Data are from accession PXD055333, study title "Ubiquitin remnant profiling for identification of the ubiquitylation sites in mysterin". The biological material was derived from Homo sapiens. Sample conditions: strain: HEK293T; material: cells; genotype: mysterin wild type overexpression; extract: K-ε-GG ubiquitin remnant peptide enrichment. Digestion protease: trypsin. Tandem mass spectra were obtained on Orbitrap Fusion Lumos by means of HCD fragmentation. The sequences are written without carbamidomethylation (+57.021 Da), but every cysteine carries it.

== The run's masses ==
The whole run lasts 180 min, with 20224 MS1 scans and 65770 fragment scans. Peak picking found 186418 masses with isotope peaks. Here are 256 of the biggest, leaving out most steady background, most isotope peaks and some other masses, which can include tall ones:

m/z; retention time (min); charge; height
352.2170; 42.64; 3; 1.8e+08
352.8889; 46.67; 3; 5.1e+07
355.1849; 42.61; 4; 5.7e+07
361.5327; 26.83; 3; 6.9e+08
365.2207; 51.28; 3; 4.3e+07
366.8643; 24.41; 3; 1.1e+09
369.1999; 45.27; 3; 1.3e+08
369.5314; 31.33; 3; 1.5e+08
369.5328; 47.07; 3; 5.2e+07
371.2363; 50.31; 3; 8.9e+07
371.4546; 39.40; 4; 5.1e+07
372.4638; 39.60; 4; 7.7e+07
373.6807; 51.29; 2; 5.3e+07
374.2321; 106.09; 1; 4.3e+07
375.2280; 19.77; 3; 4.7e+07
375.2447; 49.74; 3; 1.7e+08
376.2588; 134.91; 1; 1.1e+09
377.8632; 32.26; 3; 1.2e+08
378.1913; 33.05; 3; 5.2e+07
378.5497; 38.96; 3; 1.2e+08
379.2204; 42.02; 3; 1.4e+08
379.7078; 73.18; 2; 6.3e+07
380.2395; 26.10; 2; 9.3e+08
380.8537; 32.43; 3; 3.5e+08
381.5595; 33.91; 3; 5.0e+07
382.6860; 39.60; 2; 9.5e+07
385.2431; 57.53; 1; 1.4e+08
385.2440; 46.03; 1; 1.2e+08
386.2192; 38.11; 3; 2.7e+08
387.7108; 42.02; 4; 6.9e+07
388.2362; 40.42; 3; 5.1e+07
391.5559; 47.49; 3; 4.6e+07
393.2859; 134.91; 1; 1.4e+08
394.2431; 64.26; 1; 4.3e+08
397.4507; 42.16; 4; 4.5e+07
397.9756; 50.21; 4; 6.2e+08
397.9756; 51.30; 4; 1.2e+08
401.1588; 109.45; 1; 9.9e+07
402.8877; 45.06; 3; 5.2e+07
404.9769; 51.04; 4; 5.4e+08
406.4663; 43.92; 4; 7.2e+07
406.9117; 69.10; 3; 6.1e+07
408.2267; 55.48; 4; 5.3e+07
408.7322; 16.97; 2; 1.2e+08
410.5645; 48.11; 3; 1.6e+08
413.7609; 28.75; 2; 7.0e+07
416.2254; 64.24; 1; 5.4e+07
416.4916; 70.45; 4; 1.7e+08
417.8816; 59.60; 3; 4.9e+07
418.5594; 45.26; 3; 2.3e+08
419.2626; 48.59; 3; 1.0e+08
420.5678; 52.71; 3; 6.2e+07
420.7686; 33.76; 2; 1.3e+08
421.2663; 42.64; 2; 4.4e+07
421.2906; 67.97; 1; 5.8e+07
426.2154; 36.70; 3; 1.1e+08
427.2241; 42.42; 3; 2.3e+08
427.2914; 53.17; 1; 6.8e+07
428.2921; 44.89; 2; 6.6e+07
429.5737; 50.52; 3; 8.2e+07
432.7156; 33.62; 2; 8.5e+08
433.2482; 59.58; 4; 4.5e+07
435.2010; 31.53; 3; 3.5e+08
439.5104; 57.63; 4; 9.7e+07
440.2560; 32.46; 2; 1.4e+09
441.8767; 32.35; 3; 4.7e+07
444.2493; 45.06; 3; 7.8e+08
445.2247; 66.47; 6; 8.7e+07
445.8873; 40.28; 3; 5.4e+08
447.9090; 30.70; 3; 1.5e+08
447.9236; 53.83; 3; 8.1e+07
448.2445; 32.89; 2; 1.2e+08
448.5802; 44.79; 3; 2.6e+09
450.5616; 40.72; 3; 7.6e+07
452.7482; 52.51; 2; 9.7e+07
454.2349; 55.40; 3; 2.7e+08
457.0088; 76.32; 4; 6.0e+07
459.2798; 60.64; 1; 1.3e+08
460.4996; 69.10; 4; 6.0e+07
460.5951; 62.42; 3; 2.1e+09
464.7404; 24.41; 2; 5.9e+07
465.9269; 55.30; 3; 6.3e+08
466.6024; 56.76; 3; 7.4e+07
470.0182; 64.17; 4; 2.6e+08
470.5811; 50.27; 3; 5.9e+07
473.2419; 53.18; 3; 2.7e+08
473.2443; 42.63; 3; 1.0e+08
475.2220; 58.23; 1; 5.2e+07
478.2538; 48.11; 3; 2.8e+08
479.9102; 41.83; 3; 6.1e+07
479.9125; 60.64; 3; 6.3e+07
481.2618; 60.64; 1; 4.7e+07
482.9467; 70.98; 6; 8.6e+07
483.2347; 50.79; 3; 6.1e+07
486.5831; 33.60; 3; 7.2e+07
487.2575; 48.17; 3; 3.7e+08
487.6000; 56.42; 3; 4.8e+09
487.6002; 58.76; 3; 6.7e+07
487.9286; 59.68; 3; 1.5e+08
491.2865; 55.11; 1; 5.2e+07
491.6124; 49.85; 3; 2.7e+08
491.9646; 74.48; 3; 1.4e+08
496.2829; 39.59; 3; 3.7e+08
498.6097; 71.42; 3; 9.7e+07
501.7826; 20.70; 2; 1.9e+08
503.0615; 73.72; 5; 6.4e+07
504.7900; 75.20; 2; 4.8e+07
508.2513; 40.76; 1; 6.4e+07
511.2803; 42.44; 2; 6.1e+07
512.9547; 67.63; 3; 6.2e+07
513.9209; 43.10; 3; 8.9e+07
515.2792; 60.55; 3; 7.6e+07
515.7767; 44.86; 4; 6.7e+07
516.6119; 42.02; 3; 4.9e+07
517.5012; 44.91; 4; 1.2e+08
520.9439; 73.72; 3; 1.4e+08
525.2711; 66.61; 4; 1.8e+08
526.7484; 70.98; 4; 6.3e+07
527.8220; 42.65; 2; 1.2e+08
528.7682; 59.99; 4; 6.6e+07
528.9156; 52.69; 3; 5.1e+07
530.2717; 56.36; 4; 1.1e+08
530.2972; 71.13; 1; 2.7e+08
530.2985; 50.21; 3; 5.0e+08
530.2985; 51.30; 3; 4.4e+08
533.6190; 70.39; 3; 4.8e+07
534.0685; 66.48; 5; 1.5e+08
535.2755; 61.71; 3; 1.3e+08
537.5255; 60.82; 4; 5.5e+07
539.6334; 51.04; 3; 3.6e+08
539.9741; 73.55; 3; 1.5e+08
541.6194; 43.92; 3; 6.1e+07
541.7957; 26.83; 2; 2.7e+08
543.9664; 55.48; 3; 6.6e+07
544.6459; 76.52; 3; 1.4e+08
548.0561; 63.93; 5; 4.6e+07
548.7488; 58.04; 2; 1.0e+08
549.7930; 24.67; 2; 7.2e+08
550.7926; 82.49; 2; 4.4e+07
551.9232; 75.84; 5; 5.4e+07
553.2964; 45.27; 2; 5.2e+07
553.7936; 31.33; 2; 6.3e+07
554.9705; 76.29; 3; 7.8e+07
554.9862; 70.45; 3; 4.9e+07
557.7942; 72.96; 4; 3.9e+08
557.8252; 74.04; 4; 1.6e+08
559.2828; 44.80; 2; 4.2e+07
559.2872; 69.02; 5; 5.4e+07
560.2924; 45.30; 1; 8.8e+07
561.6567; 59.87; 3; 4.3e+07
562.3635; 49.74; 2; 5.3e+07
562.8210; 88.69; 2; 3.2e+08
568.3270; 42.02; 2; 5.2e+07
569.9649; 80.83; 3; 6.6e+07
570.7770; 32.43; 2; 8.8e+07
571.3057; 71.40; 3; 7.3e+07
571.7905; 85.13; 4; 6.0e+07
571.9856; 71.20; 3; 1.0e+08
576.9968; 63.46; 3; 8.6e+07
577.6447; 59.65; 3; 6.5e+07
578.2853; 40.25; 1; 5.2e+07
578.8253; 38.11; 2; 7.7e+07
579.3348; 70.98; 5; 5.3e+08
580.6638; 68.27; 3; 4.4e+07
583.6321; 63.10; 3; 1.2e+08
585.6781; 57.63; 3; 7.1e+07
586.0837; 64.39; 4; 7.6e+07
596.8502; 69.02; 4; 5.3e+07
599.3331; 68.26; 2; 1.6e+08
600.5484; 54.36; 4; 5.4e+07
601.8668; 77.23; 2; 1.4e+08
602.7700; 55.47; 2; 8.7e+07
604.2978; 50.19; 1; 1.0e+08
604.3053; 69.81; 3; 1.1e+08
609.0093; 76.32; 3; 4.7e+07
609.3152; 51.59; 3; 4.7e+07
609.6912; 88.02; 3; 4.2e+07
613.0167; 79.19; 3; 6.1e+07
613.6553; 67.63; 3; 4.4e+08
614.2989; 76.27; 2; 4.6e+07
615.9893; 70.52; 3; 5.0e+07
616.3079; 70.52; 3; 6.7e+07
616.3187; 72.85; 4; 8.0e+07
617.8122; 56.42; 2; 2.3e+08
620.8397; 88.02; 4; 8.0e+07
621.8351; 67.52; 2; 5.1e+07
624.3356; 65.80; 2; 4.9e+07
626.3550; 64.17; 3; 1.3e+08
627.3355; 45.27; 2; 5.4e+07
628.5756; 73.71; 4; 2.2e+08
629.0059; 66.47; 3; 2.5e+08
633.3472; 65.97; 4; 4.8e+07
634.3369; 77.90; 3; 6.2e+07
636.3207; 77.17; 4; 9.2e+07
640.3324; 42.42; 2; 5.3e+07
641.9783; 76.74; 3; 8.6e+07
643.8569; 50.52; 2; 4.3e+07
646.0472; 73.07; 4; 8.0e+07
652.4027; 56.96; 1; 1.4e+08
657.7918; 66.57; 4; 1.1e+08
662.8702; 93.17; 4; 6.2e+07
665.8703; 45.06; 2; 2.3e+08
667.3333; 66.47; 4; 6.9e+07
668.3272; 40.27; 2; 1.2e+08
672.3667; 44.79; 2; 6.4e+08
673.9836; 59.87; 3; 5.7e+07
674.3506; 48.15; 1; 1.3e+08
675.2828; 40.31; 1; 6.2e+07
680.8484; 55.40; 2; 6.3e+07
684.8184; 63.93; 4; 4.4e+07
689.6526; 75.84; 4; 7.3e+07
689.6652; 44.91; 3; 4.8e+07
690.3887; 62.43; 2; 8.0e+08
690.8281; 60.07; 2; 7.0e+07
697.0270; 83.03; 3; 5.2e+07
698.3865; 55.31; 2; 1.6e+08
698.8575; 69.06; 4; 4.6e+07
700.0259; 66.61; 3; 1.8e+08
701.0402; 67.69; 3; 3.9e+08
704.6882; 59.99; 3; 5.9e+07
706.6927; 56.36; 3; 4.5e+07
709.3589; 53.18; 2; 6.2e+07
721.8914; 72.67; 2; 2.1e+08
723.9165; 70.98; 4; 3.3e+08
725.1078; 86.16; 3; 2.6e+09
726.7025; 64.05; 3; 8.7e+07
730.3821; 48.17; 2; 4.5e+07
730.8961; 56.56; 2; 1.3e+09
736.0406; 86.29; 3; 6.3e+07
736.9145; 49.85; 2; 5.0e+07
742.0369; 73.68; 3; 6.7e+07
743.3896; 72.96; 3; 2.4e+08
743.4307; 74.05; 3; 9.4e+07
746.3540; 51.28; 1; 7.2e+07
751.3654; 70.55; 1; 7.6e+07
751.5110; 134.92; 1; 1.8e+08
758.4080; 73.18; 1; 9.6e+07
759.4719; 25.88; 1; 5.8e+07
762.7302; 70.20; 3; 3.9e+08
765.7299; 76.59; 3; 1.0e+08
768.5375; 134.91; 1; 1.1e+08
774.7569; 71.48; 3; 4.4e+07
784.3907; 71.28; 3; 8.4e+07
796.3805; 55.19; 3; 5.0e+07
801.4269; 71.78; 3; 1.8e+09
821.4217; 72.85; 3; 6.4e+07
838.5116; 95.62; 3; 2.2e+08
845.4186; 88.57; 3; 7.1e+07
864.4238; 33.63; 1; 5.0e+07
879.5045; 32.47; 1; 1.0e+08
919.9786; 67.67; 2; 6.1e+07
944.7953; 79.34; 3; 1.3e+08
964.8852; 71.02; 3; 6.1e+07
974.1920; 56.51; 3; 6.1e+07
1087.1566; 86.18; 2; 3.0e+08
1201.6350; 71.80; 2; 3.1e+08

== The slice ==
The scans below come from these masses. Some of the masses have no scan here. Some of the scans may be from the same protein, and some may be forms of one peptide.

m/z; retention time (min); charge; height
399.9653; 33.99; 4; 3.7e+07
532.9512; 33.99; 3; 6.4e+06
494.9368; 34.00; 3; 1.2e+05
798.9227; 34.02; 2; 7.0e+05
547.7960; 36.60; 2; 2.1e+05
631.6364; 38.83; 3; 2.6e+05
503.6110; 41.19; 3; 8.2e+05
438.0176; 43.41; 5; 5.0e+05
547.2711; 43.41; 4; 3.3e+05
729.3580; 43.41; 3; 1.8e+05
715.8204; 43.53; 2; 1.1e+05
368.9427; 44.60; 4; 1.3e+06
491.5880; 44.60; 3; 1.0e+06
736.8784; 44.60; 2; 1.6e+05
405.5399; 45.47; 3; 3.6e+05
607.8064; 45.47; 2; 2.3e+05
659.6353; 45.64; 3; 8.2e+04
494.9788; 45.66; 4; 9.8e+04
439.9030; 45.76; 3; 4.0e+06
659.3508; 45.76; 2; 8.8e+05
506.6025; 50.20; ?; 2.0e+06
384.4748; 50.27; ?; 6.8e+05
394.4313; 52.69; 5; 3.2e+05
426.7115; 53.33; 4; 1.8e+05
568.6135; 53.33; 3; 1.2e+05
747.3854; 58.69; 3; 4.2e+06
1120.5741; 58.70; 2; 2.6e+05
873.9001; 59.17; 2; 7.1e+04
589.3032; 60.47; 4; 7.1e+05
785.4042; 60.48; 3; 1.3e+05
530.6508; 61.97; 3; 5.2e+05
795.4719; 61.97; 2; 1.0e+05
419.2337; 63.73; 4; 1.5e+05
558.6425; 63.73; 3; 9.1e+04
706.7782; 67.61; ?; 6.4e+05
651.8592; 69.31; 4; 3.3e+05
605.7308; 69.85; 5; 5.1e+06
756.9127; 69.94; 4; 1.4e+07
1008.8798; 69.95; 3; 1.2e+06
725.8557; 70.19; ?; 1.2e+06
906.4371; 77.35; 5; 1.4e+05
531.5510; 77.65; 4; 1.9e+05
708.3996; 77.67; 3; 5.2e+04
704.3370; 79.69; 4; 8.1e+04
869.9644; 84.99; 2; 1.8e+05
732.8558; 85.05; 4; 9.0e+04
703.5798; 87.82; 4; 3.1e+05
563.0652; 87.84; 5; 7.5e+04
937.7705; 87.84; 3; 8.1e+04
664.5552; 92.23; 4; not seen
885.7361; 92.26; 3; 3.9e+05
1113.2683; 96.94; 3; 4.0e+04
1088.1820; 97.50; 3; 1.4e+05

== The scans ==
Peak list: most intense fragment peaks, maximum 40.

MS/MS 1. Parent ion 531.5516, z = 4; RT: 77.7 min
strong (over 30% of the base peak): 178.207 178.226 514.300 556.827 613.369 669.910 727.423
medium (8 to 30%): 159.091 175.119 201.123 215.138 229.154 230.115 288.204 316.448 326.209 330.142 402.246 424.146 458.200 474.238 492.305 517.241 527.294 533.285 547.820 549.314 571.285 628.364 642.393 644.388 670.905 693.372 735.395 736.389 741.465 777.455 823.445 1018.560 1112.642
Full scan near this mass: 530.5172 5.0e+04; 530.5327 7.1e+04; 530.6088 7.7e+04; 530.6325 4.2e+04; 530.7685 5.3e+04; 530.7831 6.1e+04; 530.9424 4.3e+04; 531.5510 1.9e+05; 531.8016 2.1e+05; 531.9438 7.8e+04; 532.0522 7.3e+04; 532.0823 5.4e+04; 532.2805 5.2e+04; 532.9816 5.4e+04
Ions assigned: [(175.119, "y(1)"), (288.204, "y(2)"), (514.300, "y(4)"), (642.393, "y(5)"), (741.465, "y(6)"), (492.305, "y(7)^2+"), (1112.642, "y(8)"), (556.827, "y(8)^2+"), (613.369, "y(9)^2+"), (669.910, "y(10)^2+"), (727.423, "y(11)^2+"), (330.142, "b(3)"), (458.200, "b(4)"), (571.285, "b(5)"), (547.820, "y(8)-H2O^2+"), (527.294, "parent-NH3^4+")]
Candidate: SNQQLVDIIEK[GG]VKPEIR
Confidence: high
Source protein: Proteasome activator complex subunit 3 (PSME3, P61289)

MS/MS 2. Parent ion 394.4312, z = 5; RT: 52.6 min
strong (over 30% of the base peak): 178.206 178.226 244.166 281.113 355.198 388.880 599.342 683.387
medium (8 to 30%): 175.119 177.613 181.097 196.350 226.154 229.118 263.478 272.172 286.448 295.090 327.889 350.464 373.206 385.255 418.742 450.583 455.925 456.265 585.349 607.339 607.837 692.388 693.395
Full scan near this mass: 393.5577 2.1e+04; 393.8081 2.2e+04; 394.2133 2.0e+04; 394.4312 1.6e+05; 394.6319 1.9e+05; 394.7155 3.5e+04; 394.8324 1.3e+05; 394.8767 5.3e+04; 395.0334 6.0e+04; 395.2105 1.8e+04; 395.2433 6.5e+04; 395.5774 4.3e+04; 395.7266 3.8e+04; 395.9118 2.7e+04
Ions assigned: [(244.166, "y(2)"), (373.206, "y(3)"), (585.349, "y(5)"), (599.342, "b(10)^2+"), (692.388, "b(12)^2+"), (226.154, "y(2)-H2O"), (355.198, "y(3)-H2O"), (683.387, "b(12)-H2O^2+")]
Candidate: IGPK[GG]KPLPDHVSIVEPK
Confidence: low
Not ruled out: IGPKK[GG]PLPDHVSIVEPK (low)
Source protein: Small ribosomal subunit protein uS3 (RPS3, P23396)

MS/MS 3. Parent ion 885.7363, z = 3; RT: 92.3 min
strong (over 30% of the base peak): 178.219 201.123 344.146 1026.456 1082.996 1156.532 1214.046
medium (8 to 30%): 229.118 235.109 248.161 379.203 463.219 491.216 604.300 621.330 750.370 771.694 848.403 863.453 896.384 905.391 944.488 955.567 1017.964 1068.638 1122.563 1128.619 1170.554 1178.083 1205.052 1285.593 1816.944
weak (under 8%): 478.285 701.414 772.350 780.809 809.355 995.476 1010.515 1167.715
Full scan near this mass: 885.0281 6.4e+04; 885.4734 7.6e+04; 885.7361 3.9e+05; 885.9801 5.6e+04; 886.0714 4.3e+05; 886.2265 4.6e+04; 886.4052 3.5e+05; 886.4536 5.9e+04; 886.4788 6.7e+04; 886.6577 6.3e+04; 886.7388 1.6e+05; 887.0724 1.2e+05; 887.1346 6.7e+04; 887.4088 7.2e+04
Ions assigned: [(248.161, "y(2)"), (379.203, "y(3)"), (621.330, "y(5)"), (750.370, "y(6)"), (863.453, "y(7)"), (1010.515, "y(8)"), (1170.554, "y(9)"), (1285.593, "y(10)"), (905.391, "y(14)^2+"), (1026.456, "y(15)^2+"), (1082.996, "y(16)^2+"), (1156.532, "y(17)^2+"), (1214.046, "y(18)^2+"), (229.118, "b(2)"), (344.146, "b(3)"), (491.216, "b(4)"), (604.300, "b(5)"), (896.384, "y(14)-H2O^2+"), (1205.052, "y(18)-H2O^2+"), (201.123, "a(2)"), (463.219, "a(4)")]
Candidate: DIDFLK[GG]EEEHDCFLEEIMTK
Confidence: high
Source protein: Inosine-5'-monophosphate dehydrogenase 2 (IMPDH2, P12268)

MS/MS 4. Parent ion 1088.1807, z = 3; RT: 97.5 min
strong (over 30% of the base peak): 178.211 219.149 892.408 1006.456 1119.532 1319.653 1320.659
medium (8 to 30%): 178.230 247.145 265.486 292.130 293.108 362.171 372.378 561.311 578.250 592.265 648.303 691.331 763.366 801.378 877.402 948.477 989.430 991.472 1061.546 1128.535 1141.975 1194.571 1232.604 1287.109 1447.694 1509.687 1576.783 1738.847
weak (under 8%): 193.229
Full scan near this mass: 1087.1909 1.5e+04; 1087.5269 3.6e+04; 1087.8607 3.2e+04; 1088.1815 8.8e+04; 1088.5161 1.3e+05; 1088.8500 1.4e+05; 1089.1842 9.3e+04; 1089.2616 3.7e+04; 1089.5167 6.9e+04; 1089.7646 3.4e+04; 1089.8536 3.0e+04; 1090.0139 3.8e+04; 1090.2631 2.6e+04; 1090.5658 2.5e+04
Ions assigned: [(561.311, "y(4)"), (763.366, "y(6)"), (892.408, "y(7)"), (1006.456, "y(8)"), (1232.604, "y(10)"), (1319.653, "y(11)"), (1447.694, "y(12)"), (1738.847, "y(14)"), (247.145, "b(2)"), (362.171, "b(3)"), (578.250, "b(5)"), (691.331, "b(6)"), (877.402, "b(7)"), (1119.532, "b(9)"), (989.430, "y(8)-NH3"), (219.149, "a(2)"), (292.130, "int QY"), (1320.659, "y(11) isotope")]
Candidate: FVDTDIWNQYLEYQQSLLNESDGK[GG]SR
Confidence: high
Source protein: Damage-control phosphatase ARMT1 (ARMT1, Q9H993)

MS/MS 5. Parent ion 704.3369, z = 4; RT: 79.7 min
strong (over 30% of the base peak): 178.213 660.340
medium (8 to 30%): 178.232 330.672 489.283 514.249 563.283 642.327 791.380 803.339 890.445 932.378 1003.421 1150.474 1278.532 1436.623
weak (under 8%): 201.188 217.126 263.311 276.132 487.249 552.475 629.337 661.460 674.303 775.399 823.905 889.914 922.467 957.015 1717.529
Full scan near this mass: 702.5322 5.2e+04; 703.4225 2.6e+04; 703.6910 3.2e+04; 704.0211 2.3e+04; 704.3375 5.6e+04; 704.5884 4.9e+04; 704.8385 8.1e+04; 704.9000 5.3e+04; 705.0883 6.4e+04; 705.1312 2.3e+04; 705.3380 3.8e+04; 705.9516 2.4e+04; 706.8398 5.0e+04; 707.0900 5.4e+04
Ions assigned: [(563.283, "y(5)"), (660.340, "y(6)"), (330.672, "y(6)^2+"), (791.380, "y(7)"), (890.445, "y(8)"), (674.303, "b(5)"), (803.339, "b(6)"), (932.378, "b(7)"), (1003.421, "b(8)"), (1150.474, "b(9)"), (1278.532, "b(10)"), (1436.623, "b(12)"), (276.132, "int FQ"), (489.283, "int K[GG]VF")]
Candidate: RLDECEEAFQGTK[GG]VFVMPN[Deamidated]GMLK
Confidence: medium
Source protein: Proteasome activator complex subunit 3 (PSME3, P61289), if the peptide is right

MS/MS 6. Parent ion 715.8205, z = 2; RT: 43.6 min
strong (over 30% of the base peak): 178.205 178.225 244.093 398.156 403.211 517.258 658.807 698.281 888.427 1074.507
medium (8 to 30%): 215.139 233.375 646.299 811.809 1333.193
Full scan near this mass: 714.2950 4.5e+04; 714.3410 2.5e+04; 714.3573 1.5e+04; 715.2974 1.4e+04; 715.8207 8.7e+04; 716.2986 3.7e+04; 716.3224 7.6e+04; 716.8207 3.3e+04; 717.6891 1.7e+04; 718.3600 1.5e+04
Ions assigned: [(403.211, "y(3)"), (517.258, "y(4)"), (646.299, "y(5)"), (888.427, "y(6)"), (1074.507, "y(8)"), (244.093, "int DQ")]
Candidate: [Acetyl]-ADQGEK[GG]ENPMR
Confidence: high
Source protein: a variant or close relative of Large ribosomal subunit protein uL5 (RPL11, P62913)

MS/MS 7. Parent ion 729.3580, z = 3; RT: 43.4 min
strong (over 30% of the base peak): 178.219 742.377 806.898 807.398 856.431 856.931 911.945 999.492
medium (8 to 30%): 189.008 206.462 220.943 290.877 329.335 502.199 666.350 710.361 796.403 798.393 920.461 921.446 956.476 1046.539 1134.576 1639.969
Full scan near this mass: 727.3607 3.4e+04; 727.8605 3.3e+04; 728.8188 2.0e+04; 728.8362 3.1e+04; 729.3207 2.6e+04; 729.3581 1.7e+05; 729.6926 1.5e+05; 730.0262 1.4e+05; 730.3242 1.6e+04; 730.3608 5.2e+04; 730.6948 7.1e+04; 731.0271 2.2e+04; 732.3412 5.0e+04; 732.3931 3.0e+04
Ions assigned: [(796.403, "y(5)"), (1046.539, "y(7)"), (742.377, "y(12)^2+"), (806.898, "y(13)^2+"), (856.431, "y(14)^2+"), (920.461, "y(15)^2+"), (999.492, "y(17)^2+"), (798.393, "y(13)-NH3^2+"), (911.945, "y(15)-NH3^2+"), (807.398, "y(13)^2+ isotope"), (856.931, "y(14)^2+ isotope")]
Candidate: TSSAQVEGGVHSLHSYEK[GG]R
Confidence: fairly high
Source protein: Inosine-5'-monophosphate dehydrogenase 2 (IMPDH2, P12268)

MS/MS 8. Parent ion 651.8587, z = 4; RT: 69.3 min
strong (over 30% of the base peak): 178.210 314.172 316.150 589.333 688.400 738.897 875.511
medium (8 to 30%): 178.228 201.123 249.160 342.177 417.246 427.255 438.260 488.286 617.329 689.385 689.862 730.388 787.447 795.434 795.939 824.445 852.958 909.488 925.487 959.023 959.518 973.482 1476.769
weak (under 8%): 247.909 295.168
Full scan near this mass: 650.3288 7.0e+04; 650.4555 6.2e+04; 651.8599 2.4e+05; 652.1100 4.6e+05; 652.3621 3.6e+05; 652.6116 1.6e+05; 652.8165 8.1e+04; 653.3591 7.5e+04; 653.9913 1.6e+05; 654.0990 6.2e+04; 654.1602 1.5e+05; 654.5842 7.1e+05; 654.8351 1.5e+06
Ions assigned: [(417.246, "y(4)"), (488.286, "y(5)"), (589.333, "y(6)"), (295.168, "y(6)^2+"), (688.400, "y(7)"), (925.487, "b(6)"), (1476.769, "b(11)"), (738.897, "b(11)^2+"), (795.434, "b(12)^2+"), (909.488, "b(15)^2+"), (959.023, "b(16)^2+"), (201.123, "y(2)-NH3"), (730.388, "b(11)-NH3^2+"), (249.160, "a(2)"), (342.177, "int IGGN"), (795.939, "b(12)^2+ isotope"), (959.518, "b(16)^2+ isotope")]
Candidate: YIK[GG]DKYPNLQVIGGNVVTAAQAK
Confidence: low
Not ruled out: YIKDK[GG]YPNLQVIGGNVVTAAQAK (low)
Source protein: Inosine-5'-monophosphate dehydrogenase 2 (IMPDH2, P12268)

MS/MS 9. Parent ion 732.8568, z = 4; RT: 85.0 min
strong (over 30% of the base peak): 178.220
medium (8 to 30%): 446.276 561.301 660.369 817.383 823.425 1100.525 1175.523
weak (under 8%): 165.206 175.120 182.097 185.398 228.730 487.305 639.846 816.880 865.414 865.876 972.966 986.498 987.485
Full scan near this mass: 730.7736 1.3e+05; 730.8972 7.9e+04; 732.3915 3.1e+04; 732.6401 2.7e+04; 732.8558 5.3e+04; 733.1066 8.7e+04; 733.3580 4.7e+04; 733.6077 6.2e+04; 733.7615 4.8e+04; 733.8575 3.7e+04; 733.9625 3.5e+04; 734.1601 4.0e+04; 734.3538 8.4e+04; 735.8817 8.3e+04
Ions assigned: [(175.120, "y(1)"), (446.276, "y(4)"), (561.301, "y(5)"), (660.369, "y(6)"), (823.425, "y(7)"), (986.498, "y(8)"), (1100.525, "y(9)"), (816.880, "b(14)^2+"), (865.414, "b(15)^2+"), (817.383, "b(14)^2+ isotope")]
Candidate: SMK[GG]FVDGLMIHSGDPVNYYVDTAVR
Confidence: fairly high
Source protein: Small ribosomal subunit protein uS3 (RPS3, P23396)

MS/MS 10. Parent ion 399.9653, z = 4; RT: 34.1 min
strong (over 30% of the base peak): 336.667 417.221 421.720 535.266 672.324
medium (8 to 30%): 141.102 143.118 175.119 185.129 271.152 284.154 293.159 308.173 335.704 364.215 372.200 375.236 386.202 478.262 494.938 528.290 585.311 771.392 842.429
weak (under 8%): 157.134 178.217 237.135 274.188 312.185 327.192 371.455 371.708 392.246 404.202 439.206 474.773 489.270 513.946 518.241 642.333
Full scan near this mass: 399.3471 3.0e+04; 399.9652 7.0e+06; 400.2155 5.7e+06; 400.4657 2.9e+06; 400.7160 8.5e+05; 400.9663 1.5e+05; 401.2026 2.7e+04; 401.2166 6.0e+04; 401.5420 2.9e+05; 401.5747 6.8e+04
Ions assigned: [(175.119, "y(1)"), (274.188, "y(2)"), (375.236, "y(3)"), (535.266, "y(4)"), (672.324, "y(5)"), (336.667, "y(5)^2+"), (771.392, "y(6)"), (386.202, "y(6)^2+"), (842.429, "y(7)"), (421.720, "y(7)^2+"), (478.262, "y(8)^2+"), (271.152, "b(2)"), (642.333, "b(4)"), (518.241, "y(4)-NH3"), (372.200, "a(3)"), (157.134, "int IA-CO"), (185.129, "int IA"), (237.135, "int VH"), (308.173, "int AVH")]
Candidate: RNEK[GG]IAVHCTVR
Confidence: high
Source protein: Large ribosomal subunit protein uL5 (RPL11, P62913)

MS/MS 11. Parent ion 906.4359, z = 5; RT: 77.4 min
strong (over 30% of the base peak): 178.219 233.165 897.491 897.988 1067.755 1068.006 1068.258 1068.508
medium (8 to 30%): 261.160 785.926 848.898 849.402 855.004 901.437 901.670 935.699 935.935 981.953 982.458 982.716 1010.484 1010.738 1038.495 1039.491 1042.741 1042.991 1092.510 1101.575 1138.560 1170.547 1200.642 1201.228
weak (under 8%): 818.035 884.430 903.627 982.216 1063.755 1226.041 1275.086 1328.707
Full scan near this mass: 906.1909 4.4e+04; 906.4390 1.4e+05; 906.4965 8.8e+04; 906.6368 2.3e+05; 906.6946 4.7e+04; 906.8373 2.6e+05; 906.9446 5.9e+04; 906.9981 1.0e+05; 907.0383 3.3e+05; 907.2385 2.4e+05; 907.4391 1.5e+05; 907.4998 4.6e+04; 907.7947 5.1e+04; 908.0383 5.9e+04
Ions assigned: [(1170.547, "y(9)"), (848.898, "y(14)^2+"), (981.953, "y(16)^2+"), (1038.495, "y(17)^2+"), (1275.086, "y(21)^2+"), (1201.228, "y(30)^3+"), (261.160, "b(2)"), (1138.560, "b(9)"), (233.165, "a(2)"), (849.402, "y(14)^2+ isotope"), (982.458, "y(16)^2+ isotope")]
Candidate: FITEIWHPNVDK[GG]NGDVCISILHEPGEDKYGYEKPEER
Confidence: low
Source protein: Ubiquitin-conjugating enzyme E2 G1 (UBE2G1, P62253), if the peptide is right

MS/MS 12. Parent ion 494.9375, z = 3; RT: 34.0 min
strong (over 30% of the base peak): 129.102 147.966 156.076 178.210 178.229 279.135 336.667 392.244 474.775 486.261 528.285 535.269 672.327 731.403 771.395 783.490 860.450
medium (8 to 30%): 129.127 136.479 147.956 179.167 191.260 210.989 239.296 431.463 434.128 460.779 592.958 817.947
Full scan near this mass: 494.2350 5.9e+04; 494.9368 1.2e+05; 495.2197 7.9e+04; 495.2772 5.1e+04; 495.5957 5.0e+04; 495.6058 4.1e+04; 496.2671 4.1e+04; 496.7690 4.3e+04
Compared with scan 10, this peptide measures about 114.04 Da lighter. Shared peaks include scan 10's y(4), y(5), y(5)^2+ and y(6). Shifted by that mass: that scan's b(4) to 528.285.
Ions assigned: [(535.269, "y(4)"), (672.327, "y(5)"), (336.667, "y(5)^2+"), (771.395, "y(6)"), (528.285, "b(4)"), (474.775, "b(8)^2+")]
Candidate: RNEKIAVHCTVR
Confidence: fairly high
Source protein: Large ribosomal subunit protein uL5 (RPL11, P62913)

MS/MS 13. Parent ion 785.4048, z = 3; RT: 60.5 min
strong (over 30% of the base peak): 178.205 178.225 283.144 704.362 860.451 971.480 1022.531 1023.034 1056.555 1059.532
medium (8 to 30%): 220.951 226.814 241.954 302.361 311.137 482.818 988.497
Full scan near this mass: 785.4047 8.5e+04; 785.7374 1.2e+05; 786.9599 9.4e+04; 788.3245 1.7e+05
Ions assigned: [(704.362, "y(7)"), (860.451, "y(9)"), (988.497, "y(10)"), (1059.532, "y(11)"), (1022.531, "y(19)^2+"), (311.137, "b(2)"), (971.480, "y(10)-NH3"), (283.144, "a(2)"), (1023.034, "y(19)^2+ isotope")]
Candidate: YFSEADKIK[GG]VAQGVSGAVQDK
Confidence: low
Not ruled out: YFSEADK[GG]IKVAQGVSGAVQDK (low)
Source protein: Inosine-5'-monophosphate dehydrogenase 2 (IMPDH2, P12268)

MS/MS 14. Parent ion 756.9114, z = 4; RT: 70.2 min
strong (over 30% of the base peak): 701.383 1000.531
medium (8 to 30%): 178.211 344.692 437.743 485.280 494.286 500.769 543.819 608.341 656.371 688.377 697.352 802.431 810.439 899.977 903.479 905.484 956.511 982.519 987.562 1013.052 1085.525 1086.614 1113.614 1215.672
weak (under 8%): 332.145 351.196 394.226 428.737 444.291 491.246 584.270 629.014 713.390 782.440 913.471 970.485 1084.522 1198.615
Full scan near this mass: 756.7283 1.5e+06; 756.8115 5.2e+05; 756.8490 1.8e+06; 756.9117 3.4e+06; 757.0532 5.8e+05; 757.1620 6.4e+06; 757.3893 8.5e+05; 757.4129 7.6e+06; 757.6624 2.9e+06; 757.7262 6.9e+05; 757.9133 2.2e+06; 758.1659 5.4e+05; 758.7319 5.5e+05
Ions assigned: [(491.246, "y(4)"), (701.383, "y(6)"), (351.196, "y(6)^2+"), (802.431, "y(7)"), (903.479, "y(8)"), (1000.531, "y(9)"), (500.769, "y(9)^2+"), (1113.614, "y(10)"), (905.484, "y(15)^2+"), (688.377, "b(6)"), (344.692, "b(6)^2+"), (394.226, "b(7)^2+"), (437.743, "b(8)^2+"), (987.562, "b(9)"), (494.286, "b(9)^2+"), (543.819, "b(10)^2+"), (1215.672, "b(11)"), (608.341, "b(11)^2+"), (899.977, "b(15)^2+"), (956.511, "b(16)^2+"), (1013.052, "b(17)^2+"), (982.519, "y(9)-H2O"), (428.737, "b(8)-H2O^2+"), (485.280, "b(9)-H2O^2+"), (584.270, "int EPK[GG]D"), (697.352, "int PK[GG]DEI"), (810.439, "int PK[GG]DEIL")]
Candidate: KPLPDHVSIVEPK[GG]DEILPTTPISEQK
Confidence: high
Source protein: Small ribosomal subunit protein uS3 (RPS3, P23396)

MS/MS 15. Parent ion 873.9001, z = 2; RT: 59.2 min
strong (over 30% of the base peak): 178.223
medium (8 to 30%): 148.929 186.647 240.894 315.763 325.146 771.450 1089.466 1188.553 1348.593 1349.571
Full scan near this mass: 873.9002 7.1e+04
Ions assigned: [(1089.466, "y(7)"), (1188.553, "y(8)"), (1348.593, "y(9)")]
Candidate: DAVLCVECGYK[GG]YR
Confidence: fairly high
Source protein: DNA mismatch repair protein Msh3 (MSH3, P20585)

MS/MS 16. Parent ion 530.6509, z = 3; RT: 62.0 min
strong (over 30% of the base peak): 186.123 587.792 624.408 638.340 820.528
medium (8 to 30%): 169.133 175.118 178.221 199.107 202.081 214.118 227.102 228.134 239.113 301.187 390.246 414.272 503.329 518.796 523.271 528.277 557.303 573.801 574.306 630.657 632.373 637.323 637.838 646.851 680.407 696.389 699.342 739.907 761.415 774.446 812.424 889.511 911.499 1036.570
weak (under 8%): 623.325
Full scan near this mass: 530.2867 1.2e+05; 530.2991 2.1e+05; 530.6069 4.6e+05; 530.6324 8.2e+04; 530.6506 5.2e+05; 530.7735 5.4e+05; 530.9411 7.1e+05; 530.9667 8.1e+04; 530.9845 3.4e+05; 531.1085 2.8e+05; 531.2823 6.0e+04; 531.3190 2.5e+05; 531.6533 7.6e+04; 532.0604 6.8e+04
Ions assigned: [(301.187, "y(3)"), (414.272, "y(4)"), (624.408, "y(6)"), (820.528, "y(8)"), (214.118, "b(2)"), (528.277, "b(5)"), (680.407, "y(12)-NH3^2+"), (186.123, "a(2)"), (557.303, "int SNLK[GG]")]
Candidate: NVSNLK[GG]PVPLIGPK
Confidence: fairly high
Source protein: Saccharopine dehydrogenase-like oxidoreductase (SCCPDH, Q8NBX0)

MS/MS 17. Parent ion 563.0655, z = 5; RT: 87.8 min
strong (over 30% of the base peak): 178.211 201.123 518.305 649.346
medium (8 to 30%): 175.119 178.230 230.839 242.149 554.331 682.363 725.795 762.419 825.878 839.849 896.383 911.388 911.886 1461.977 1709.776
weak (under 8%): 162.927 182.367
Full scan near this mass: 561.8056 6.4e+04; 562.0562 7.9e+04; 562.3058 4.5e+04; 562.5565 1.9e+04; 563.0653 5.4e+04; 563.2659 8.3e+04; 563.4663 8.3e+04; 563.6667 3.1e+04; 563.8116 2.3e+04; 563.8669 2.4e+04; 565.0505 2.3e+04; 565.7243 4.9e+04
Ions assigned: [(175.119, "y(1)"), (518.305, "y(3)"), (649.346, "y(4)"), (762.419, "y(5)"), (839.849, "b(13)^2+"), (896.383, "b(14)^2+"), (201.123, "a(2)")]
Candidate: DIDFLKEEEHDCFLEEIMTK[GG]R
Confidence: fairly high
Source protein: Inosine-5'-monophosphate dehydrogenase 2 (IMPDH2, P12268)

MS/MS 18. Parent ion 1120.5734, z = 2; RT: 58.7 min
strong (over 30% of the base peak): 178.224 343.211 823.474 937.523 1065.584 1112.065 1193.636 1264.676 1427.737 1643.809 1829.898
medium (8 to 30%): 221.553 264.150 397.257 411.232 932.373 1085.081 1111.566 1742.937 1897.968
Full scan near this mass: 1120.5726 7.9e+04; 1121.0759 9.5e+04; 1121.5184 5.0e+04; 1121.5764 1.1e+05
Ions assigned: [(343.211, "y(3)"), (823.474, "y(8)"), (937.523, "y(9)"), (1065.584, "y(10)"), (1193.636, "y(11)"), (1264.676, "y(12)"), (1427.737, "y(13)"), (1643.809, "y(15)"), (1829.898, "y(17)"), (411.232, "b(3)"), (1897.968, "b(17)"), (1111.566, "parent-H2O^2+"), (1112.065, "parent-NH3^2+")]
Candidate: APK[GG]SVTDYAQQNPAAQIPAR
Confidence: fairly high
Source protein: Isoform 6 of Unconventional myosin-VI (MYO6, Q9UM54-6)

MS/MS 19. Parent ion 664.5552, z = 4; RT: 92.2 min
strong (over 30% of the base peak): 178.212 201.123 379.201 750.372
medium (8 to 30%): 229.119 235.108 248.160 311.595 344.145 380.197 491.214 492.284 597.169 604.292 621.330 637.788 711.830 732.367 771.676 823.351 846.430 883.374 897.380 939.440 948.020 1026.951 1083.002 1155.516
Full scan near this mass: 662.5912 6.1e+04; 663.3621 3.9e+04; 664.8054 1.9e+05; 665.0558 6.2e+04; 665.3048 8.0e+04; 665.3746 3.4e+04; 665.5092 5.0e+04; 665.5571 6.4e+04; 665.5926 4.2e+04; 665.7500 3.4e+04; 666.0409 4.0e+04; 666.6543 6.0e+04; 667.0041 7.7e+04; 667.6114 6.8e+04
Same neutral mass as scan 3, in a different charge state and at about the same time. Shared peaks include that scan's b(3), b(4), b(5), y(2), y(3), y(5), y(6) and y(16)^2+.
Ions assigned: [(248.160, "y(2)"), (379.201, "y(3)"), (492.284, "y(4)"), (621.330, "y(5)"), (750.372, "y(6)"), (711.830, "y(11)^2+"), (1083.002, "y(16)^2+"), (229.119, "b(2)"), (344.145, "b(3)"), (491.214, "b(4)"), (604.292, "b(5)"), (846.430, "b(6)"), (823.351, "b(12)^2+"), (732.367, "y(6)-H2O"), (201.123, "a(2)")]
Candidate: DIDFLK[GG]EEEHDCFLEEIMTK
Confidence: high
Source protein: Inosine-5'-monophosphate dehydrogenase 2 (IMPDH2, P12268)

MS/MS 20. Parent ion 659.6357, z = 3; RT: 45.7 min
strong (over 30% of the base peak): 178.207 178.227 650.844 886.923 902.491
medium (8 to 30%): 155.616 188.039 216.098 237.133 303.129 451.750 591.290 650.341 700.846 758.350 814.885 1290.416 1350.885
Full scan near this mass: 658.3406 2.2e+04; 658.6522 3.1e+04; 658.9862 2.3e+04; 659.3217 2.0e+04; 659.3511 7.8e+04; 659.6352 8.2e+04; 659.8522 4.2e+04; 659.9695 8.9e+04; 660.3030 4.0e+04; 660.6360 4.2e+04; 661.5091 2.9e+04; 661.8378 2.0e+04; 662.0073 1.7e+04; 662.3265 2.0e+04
Ions assigned: [(591.290, "y(5)"), (700.846, "y(11)^2+"), (758.350, "y(12)^2+"), (814.885, "y(13)^2+"), (886.923, "y(15)^2+"), (303.129, "int SSQ")]
Candidate: GM[Oxidation]GSLDAMDK[GG]HLSSQNR
Confidence: fairly high
Source protein: Inosine-5'-monophosphate dehydrogenase 2 (IMPDH2, P12268)

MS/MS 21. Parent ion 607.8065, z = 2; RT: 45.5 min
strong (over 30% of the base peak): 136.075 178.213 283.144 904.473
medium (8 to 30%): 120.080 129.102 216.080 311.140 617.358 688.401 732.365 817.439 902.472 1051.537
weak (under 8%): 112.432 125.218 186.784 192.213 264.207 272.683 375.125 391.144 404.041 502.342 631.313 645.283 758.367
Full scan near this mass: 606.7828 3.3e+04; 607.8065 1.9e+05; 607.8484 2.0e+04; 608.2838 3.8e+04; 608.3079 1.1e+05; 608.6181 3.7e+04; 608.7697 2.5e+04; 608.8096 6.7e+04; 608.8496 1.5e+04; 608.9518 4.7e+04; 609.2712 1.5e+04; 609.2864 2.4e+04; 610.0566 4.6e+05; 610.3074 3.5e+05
Ions assigned: [(502.342, "y(3)"), (617.358, "y(4)"), (688.401, "y(5)"), (817.439, "y(6)"), (904.473, "y(7)"), (1051.537, "y(8)"), (311.140, "b(2)"), (129.102, "y(1)-H2O"), (283.144, "a(2)"), (120.080, "Imm-F"), (136.075, "Imm-Y")]
Candidate: YFSEADK[GG]IK
Confidence: fairly high
Source protein: Inosine-5'-monophosphate dehydrogenase 2 (IMPDH2, P12268)

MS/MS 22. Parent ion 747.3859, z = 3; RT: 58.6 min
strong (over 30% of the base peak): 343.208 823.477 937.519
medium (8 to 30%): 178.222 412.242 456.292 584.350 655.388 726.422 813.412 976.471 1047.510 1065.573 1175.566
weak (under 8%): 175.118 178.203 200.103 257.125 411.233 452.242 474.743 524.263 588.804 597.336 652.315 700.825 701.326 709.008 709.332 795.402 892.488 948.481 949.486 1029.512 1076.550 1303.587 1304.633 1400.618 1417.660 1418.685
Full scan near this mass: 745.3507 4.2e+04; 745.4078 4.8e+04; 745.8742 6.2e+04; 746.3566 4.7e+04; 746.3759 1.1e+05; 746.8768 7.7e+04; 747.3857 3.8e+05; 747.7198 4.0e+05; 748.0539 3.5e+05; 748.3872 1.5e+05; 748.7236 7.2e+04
The same neutral mass as scan 18, in a different charge state and at about the same time. The peaks in common include scan 18's b(3), y(3), y(8), y(9) and y(10).
Ions assigned: [(175.118, "y(1)"), (343.208, "y(3)"), (456.292, "y(4)"), (584.350, "y(5)"), (655.388, "y(6)"), (726.422, "y(7)"), (823.477, "y(8)"), (412.242, "y(8)^2+"), (937.519, "y(9)"), (1065.573, "y(10)"), (411.233, "b(3)"), (597.336, "b(5)"), (813.412, "b(7)"), (976.471, "b(8)"), (1047.510, "b(9)"), (524.263, "b(9)^2+"), (1175.566, "b(10)"), (652.315, "b(11)^2+"), (1417.660, "b(12)"), (709.332, "b(12)^2+"), (588.804, "y(11)-NH3^2+"), (1076.550, "y(19)-NH3^2+"), (795.402, "b(7)-H2O"), (700.825, "b(12)-NH3^2+"), (948.481, "a(8)"), (200.103, "int AQ"), (257.125, "int QQ"), (701.326, "b(12)-NH3^2+ isotope"), (949.486, "a(8) isotope")]
Candidate: APK[GG]SVTDYAQQNPAAQIPAR
Confidence: high
Source protein: Isoform 6 of Unconventional myosin-VI (MYO6, Q9UM54-6)

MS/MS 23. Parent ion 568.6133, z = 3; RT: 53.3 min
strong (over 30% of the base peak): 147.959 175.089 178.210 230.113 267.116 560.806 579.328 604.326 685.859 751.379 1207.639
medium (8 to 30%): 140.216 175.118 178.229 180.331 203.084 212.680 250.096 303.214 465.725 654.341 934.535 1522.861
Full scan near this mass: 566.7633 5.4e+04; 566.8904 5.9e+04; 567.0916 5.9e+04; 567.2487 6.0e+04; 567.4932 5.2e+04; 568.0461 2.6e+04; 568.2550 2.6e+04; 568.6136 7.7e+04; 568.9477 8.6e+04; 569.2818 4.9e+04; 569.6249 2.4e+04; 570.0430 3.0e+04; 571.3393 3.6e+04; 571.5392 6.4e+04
Ions assigned: [(175.118, "y(1)"), (303.214, "y(2)"), (579.328, "y(4)"), (934.535, "y(6)"), (560.806, "y(8)^2+"), (1207.639, "y(9)"), (604.326, "y(9)^2+"), (685.859, "y(10)^2+"), (751.379, "y(11)^2+"), (203.084, "b(2)"), (175.089, "a(2)")]
Candidate: AMMYSGELK[GG]FEKR
Confidence: high
Source protein: Inosine-5'-monophosphate dehydrogenase 2 (IMPDH2, P12268)

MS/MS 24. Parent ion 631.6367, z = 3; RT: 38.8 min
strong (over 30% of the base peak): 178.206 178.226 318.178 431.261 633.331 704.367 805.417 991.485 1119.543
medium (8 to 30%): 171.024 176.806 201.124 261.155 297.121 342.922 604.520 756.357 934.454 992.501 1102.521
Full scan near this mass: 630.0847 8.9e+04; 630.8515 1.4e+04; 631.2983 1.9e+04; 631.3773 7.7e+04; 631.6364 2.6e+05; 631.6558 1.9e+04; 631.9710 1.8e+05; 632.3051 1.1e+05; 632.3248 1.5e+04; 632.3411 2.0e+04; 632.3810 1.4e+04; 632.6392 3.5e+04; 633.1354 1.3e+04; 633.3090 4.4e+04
Ions assigned: [(633.331, "y(4)"), (704.367, "y(5)"), (805.417, "y(6)"), (934.454, "y(7)"), (991.485, "y(8)"), (1119.543, "y(9)"), (1102.521, "y(9)-NH3"), (756.357, "b(7)-H2O"), (201.124, "int SI")]
Candidate: QDTTSIQQGETASK[GG]ER
Confidence: fairly high
Source protein: CMP-sialic acid transporter (SLC35A1, P78382)

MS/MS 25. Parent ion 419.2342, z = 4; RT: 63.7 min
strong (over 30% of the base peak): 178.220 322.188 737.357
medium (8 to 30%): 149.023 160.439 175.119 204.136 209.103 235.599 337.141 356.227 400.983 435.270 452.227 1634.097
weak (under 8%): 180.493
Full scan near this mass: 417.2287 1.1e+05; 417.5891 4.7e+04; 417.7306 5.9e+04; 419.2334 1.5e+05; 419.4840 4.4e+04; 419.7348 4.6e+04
Ions assigned: [(175.119, "y(1)"), (452.227, "y(3)"), (737.357, "y(6)"), (209.103, "b(2)"), (322.188, "b(3)"), (435.270, "b(4)")]
Candidate: AHLILFK[GG]GDLNYR
Confidence: high
Source protein: Damage-control phosphatase ARMT1 (ARMT1, Q9H993)

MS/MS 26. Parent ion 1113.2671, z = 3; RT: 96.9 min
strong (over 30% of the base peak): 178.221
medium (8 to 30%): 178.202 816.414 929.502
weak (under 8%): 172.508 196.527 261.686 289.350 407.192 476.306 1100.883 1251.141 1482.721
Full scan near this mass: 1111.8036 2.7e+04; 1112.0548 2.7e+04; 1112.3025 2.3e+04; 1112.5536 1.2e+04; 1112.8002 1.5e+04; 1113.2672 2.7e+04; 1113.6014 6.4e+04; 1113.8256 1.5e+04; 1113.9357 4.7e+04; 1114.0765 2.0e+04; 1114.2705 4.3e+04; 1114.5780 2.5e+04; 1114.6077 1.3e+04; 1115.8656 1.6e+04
Ions assigned: [(816.414, "y(8)"), (929.502, "y(9)"), (407.192, "b(3)")]
Candidate: DKYPNLQVIGGNVVTAAQAK[GG]NLIDAGVDALR
Confidence: low
Not ruled out: DK[GG]YPNLQVIGGNVVTAAQAKNLIDAGVDALR (very low)
Source protein: Inosine-5'-monophosphate dehydrogenase 2 (IMPDH2, P12268), if the peptide is right

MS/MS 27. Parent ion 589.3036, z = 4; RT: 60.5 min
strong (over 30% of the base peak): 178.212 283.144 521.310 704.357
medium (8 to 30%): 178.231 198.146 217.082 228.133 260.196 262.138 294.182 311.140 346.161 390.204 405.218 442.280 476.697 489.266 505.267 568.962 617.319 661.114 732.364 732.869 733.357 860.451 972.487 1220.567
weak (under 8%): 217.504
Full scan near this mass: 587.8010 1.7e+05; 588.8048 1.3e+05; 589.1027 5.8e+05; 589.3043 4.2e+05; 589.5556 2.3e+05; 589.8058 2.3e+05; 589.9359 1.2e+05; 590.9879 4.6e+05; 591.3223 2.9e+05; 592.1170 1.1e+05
Ions assigned: [(262.138, "y(2)"), (390.204, "y(3)"), (489.266, "y(4)"), (617.319, "y(6)"), (704.357, "y(7)"), (860.451, "y(9)"), (311.140, "b(2)"), (283.144, "a(2)"), (228.133, "int GAV")]
Candidate: YFSEADK[GG]IKVAQGVSGAVQDK
Confidence: low
Not ruled out: YFSEADKIK[GG]VAQGVSGAVQDK (low)
Source protein: Inosine-5'-monophosphate dehydrogenase 2 (IMPDH2, P12268)

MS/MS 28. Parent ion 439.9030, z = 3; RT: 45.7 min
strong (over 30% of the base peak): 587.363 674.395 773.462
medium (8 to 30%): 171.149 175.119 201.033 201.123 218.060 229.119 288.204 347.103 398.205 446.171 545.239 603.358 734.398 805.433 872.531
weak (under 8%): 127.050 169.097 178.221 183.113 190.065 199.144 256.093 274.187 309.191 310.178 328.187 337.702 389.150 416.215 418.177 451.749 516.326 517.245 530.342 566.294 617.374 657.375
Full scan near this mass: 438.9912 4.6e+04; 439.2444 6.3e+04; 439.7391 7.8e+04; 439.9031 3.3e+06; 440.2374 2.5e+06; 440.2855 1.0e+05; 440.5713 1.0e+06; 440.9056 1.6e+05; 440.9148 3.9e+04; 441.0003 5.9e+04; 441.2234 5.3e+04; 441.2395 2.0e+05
Ions assigned: [(175.119, "y(1)"), (288.204, "y(2)"), (530.342, "y(3)"), (587.363, "y(4)"), (674.395, "y(5)"), (337.702, "y(5)^2+"), (773.462, "y(6)"), (872.531, "y(7)"), (218.060, "b(2)"), (347.103, "b(3)"), (446.171, "b(4)"), (545.239, "b(5)"), (657.375, "y(5)-NH3"), (190.065, "a(2)"), (418.177, "a(4)"), (517.245, "a(5)"), (171.149, "int VV-CO"), (199.144, "int VV"), (201.123, "int EV-CO"), (229.119, "int EV"), (310.178, "int EVV-H2O"), (328.187, "int EVV"), (389.150, "int CEV")]
Candidate: GCEVVVSGK[GG]LR
Confidence: high
Source protein: Small ribosomal subunit protein uS3 (RPS3, P23396)

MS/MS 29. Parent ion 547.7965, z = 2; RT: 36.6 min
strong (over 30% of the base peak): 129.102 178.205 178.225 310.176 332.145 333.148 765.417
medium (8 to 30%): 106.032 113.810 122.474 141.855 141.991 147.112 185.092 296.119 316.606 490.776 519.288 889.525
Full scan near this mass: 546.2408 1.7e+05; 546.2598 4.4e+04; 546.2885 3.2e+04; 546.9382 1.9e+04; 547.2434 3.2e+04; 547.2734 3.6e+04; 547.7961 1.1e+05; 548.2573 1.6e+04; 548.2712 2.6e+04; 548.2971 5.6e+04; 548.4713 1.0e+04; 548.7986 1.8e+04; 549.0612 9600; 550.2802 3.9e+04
Ions assigned: no ion series assigned
Candidate: no peptide assigned

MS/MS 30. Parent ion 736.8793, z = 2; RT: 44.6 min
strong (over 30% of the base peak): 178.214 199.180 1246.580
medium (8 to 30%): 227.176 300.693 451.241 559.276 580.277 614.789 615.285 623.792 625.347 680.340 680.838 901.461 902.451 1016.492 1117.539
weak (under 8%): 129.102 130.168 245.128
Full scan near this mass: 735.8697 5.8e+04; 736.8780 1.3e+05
Ions assigned: [(625.347, "y(4)"), (901.461, "y(6)"), (451.241, "y(6)^2+"), (1016.492, "y(7)"), (1117.539, "y(8)"), (559.276, "y(8)^2+"), (1246.580, "y(9)"), (623.792, "y(9)^2+"), (680.340, "y(10)^2+"), (227.176, "b(2)"), (614.789, "y(9)-H2O^2+"), (615.285, "y(9)-NH3^2+"), (199.180, "a(2)"), (680.838, "y(10)^2+ isotope")]
Candidate: IIETDFEK[GG]AHR
Confidence: high
Source protein: Zinc transporter ZIP3 (SLC39A3, Q9BRY0)

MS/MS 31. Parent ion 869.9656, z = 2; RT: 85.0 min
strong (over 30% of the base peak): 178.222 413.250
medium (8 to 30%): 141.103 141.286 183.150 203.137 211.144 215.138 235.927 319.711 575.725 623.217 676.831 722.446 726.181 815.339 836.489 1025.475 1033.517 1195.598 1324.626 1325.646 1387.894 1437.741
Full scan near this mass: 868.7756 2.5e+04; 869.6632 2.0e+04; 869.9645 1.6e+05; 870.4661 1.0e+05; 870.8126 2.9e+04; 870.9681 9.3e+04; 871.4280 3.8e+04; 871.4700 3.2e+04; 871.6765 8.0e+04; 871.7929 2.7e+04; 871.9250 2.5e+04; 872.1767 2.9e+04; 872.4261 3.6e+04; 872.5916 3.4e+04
Ions assigned: [(203.137, "y(2)"), (413.250, "b(3)"), (722.446, "b(6)"), (836.489, "b(7)"), (1195.598, "b(10)"), (1324.626, "b(11)"), (1437.741, "b(12)")]
Candidate: GK[GG]LPIVNEDDELVAI
Confidence: high
Source protein: Inosine-5'-monophosphate dehydrogenase 2 (IMPDH2, P12268)

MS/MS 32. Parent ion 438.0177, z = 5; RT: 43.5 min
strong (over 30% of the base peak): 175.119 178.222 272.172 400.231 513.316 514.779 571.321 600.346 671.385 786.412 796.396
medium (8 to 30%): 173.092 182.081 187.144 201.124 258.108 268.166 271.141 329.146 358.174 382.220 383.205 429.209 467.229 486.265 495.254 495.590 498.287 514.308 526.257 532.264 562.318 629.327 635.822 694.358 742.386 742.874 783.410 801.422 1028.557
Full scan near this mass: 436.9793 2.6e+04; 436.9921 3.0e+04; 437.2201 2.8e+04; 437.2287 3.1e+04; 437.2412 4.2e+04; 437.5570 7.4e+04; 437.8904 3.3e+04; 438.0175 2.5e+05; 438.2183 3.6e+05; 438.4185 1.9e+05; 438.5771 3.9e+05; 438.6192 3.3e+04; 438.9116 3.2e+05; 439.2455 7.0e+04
Ions assigned: [(175.119, "y(1)"), (796.396, "y(5)"), (467.229, "y(6)^2+"), (635.822, "y(9)^2+"), (742.386, "y(12)^2+"), (495.254, "y(12)^3+"), (400.231, "y(2)-NH3"), (258.108, "b(3)-H2O"), (329.146, "b(4)-H2O"), (495.590, "y(12)^3+ isotope")]
Candidate: TSSAQVEGGVHSLHSYEK[GG]R
Confidence: fairly high
Source protein: Inosine-5'-monophosphate dehydrogenase 2 (IMPDH2, P12268)

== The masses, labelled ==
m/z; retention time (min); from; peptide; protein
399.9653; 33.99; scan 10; RNEK[GG]IAVHCTVR; RPL11
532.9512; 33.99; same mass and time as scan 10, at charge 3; RNEK[GG]IAVHCTVR; RPL11
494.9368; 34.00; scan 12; RNEKIAVHCTVR; RPL11
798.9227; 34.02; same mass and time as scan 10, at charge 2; RNEK[GG]IAVHCTVR; RPL11
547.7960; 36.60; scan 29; not assigned; -
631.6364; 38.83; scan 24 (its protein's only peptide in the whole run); QDTTSIQQGETASK[GG]ER; SLC35A1 (rests on one peptide)
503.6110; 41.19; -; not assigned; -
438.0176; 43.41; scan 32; TSSAQVEGGVHSLHSYEK[GG]R; IMPDH2
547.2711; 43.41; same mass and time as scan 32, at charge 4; TSSAQVEGGVHSLHSYEK[GG]R; IMPDH2
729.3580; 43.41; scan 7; TSSAQVEGGVHSLHSYEK[GG]R; IMPDH2
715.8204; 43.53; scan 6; [Acetyl]-ADQGEK[GG]ENPMR; a variant or close relative of RPL11
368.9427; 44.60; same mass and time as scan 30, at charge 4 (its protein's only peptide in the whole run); IIETDFEK[GG]AHR; SLC39A3 (rests on one peptide)
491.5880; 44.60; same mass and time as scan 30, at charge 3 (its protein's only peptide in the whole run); IIETDFEK[GG]AHR; SLC39A3 (rests on one peptide)
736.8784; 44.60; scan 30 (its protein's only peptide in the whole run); IIETDFEK[GG]AHR; SLC39A3 (rests on one peptide)
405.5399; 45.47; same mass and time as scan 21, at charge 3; YFSEADK[GG]IK; IMPDH2
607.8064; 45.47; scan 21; YFSEADK[GG]IK; IMPDH2
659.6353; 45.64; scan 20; GM[Oxidation]GSLDAMDK[GG]HLSSQNR; IMPDH2
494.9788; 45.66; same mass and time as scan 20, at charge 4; GM[Oxidation]GSLDAMDK[GG]HLSSQNR; IMPDH2
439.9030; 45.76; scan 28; GCEVVVSGK[GG]LR; RPS3
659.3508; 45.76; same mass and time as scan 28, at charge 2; GCEVVVSGK[GG]LR; RPS3
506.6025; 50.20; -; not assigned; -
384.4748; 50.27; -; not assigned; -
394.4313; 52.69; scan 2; IGPK[GG]KPLPDHVSIVEPK (site uncertain); RPS3
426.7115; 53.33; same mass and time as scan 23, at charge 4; AMMYSGELK[GG]FEKR; IMPDH2
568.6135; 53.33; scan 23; AMMYSGELK[GG]FEKR; IMPDH2
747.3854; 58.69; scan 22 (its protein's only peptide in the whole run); APK[GG]SVTDYAQQNPAAQIPAR; MYO6 (rests on one peptide)
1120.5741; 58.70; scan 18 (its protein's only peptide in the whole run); APK[GG]SVTDYAQQNPAAQIPAR; MYO6 (rests on one peptide)
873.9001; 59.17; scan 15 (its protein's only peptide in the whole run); DAVLCVECGYK[GG]YR; MSH3 (rests on one peptide)
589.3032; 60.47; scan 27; YFSEADK[GG]IKVAQGVSGAVQDK (site uncertain); IMPDH2
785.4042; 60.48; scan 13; YFSEADKIK[GG]VAQGVSGAVQDK (site uncertain); IMPDH2
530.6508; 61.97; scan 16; NVSNLK[GG]PVPLIGPK; SCCPDH
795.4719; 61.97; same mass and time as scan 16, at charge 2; NVSNLK[GG]PVPLIGPK; SCCPDH
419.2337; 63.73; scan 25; AHLILFK[GG]GDLNYR; ARMT1
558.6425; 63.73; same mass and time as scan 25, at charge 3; AHLILFK[GG]GDLNYR; ARMT1
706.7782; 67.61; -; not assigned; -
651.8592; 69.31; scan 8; YIK[GG]DKYPNLQVIGGNVVTAAQAK (site uncertain); IMPDH2
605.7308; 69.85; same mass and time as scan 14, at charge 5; KPLPDHVSIVEPK[GG]DEILPTTPISEQK; RPS3
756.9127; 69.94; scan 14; KPLPDHVSIVEPK[GG]DEILPTTPISEQK; RPS3
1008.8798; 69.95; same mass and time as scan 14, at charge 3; KPLPDHVSIVEPK[GG]DEILPTTPISEQK; RPS3
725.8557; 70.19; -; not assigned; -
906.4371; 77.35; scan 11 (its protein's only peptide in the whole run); FITEIWHPNVDK[GG]NGDVCISILHEPGEDKYGYEKPEER (uncertain); UBE2G1, if the peptide is right (rests on one peptide)
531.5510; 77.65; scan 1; SNQQLVDIIEK[GG]VKPEIR; PSME3
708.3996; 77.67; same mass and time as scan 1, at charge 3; SNQQLVDIIEK[GG]VKPEIR; PSME3
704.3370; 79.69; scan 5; RLDECEEAFQGTK[GG]VFVMPN[Deamidated]GMLK (uncertain); PSME3, if the peptide is right
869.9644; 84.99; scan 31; GK[GG]LPIVNEDDELVAI; IMPDH2
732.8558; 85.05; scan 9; SMK[GG]FVDGLMIHSGDPVNYYVDTAVR; RPS3
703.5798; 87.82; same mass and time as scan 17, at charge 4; DIDFLKEEEHDCFLEEIMTK[GG]R; IMPDH2
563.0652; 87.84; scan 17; DIDFLKEEEHDCFLEEIMTK[GG]R; IMPDH2
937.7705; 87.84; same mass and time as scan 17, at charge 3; DIDFLKEEEHDCFLEEIMTK[GG]R; IMPDH2
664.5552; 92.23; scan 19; DIDFLK[GG]EEEHDCFLEEIMTK; IMPDH2
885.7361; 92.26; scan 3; DIDFLK[GG]EEEHDCFLEEIMTK; IMPDH2
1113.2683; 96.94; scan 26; DKYPNLQVIGGNVVTAAQAK[GG]NLIDAGVDALR (only a guess); IMPDH2, if the peptide is right
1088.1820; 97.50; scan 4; FVDTDIWNQYLEYQQSLLNESDGK[GG]SR; ARMT1

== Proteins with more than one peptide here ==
- Scans 2, 9, 14 and 28: 4 peptides of Small ribosomal subunit protein uS3 (RPS3, P23396). These scans cover residues 133-143, 149-173 and 198-227 of its 243 residues.
- Scans 3, 7, 8, 13, 17, 19, 20, 21, 23, 27, 31 and 32: 9 peptides of Inosine-5'-monophosphate dehydrogenase 2 (IMPDH2, P12268). These scans cover residues 162-182, 207-221, 289-311, 413-450 and 481-512 of its 514 residues. Scan 26 may belong here too.
- Scans 4 and 25: 2 peptides of Damage-control phosphatase ARMT1 (ARMT1, Q9H993). These scans cover residues 82-107 and 359-371 of its 441 residues.
- Scans 6, 10 and 12: 2 peptides of Large ribosomal subunit protein uL5 (RPL11, P62913) or of its close relatives.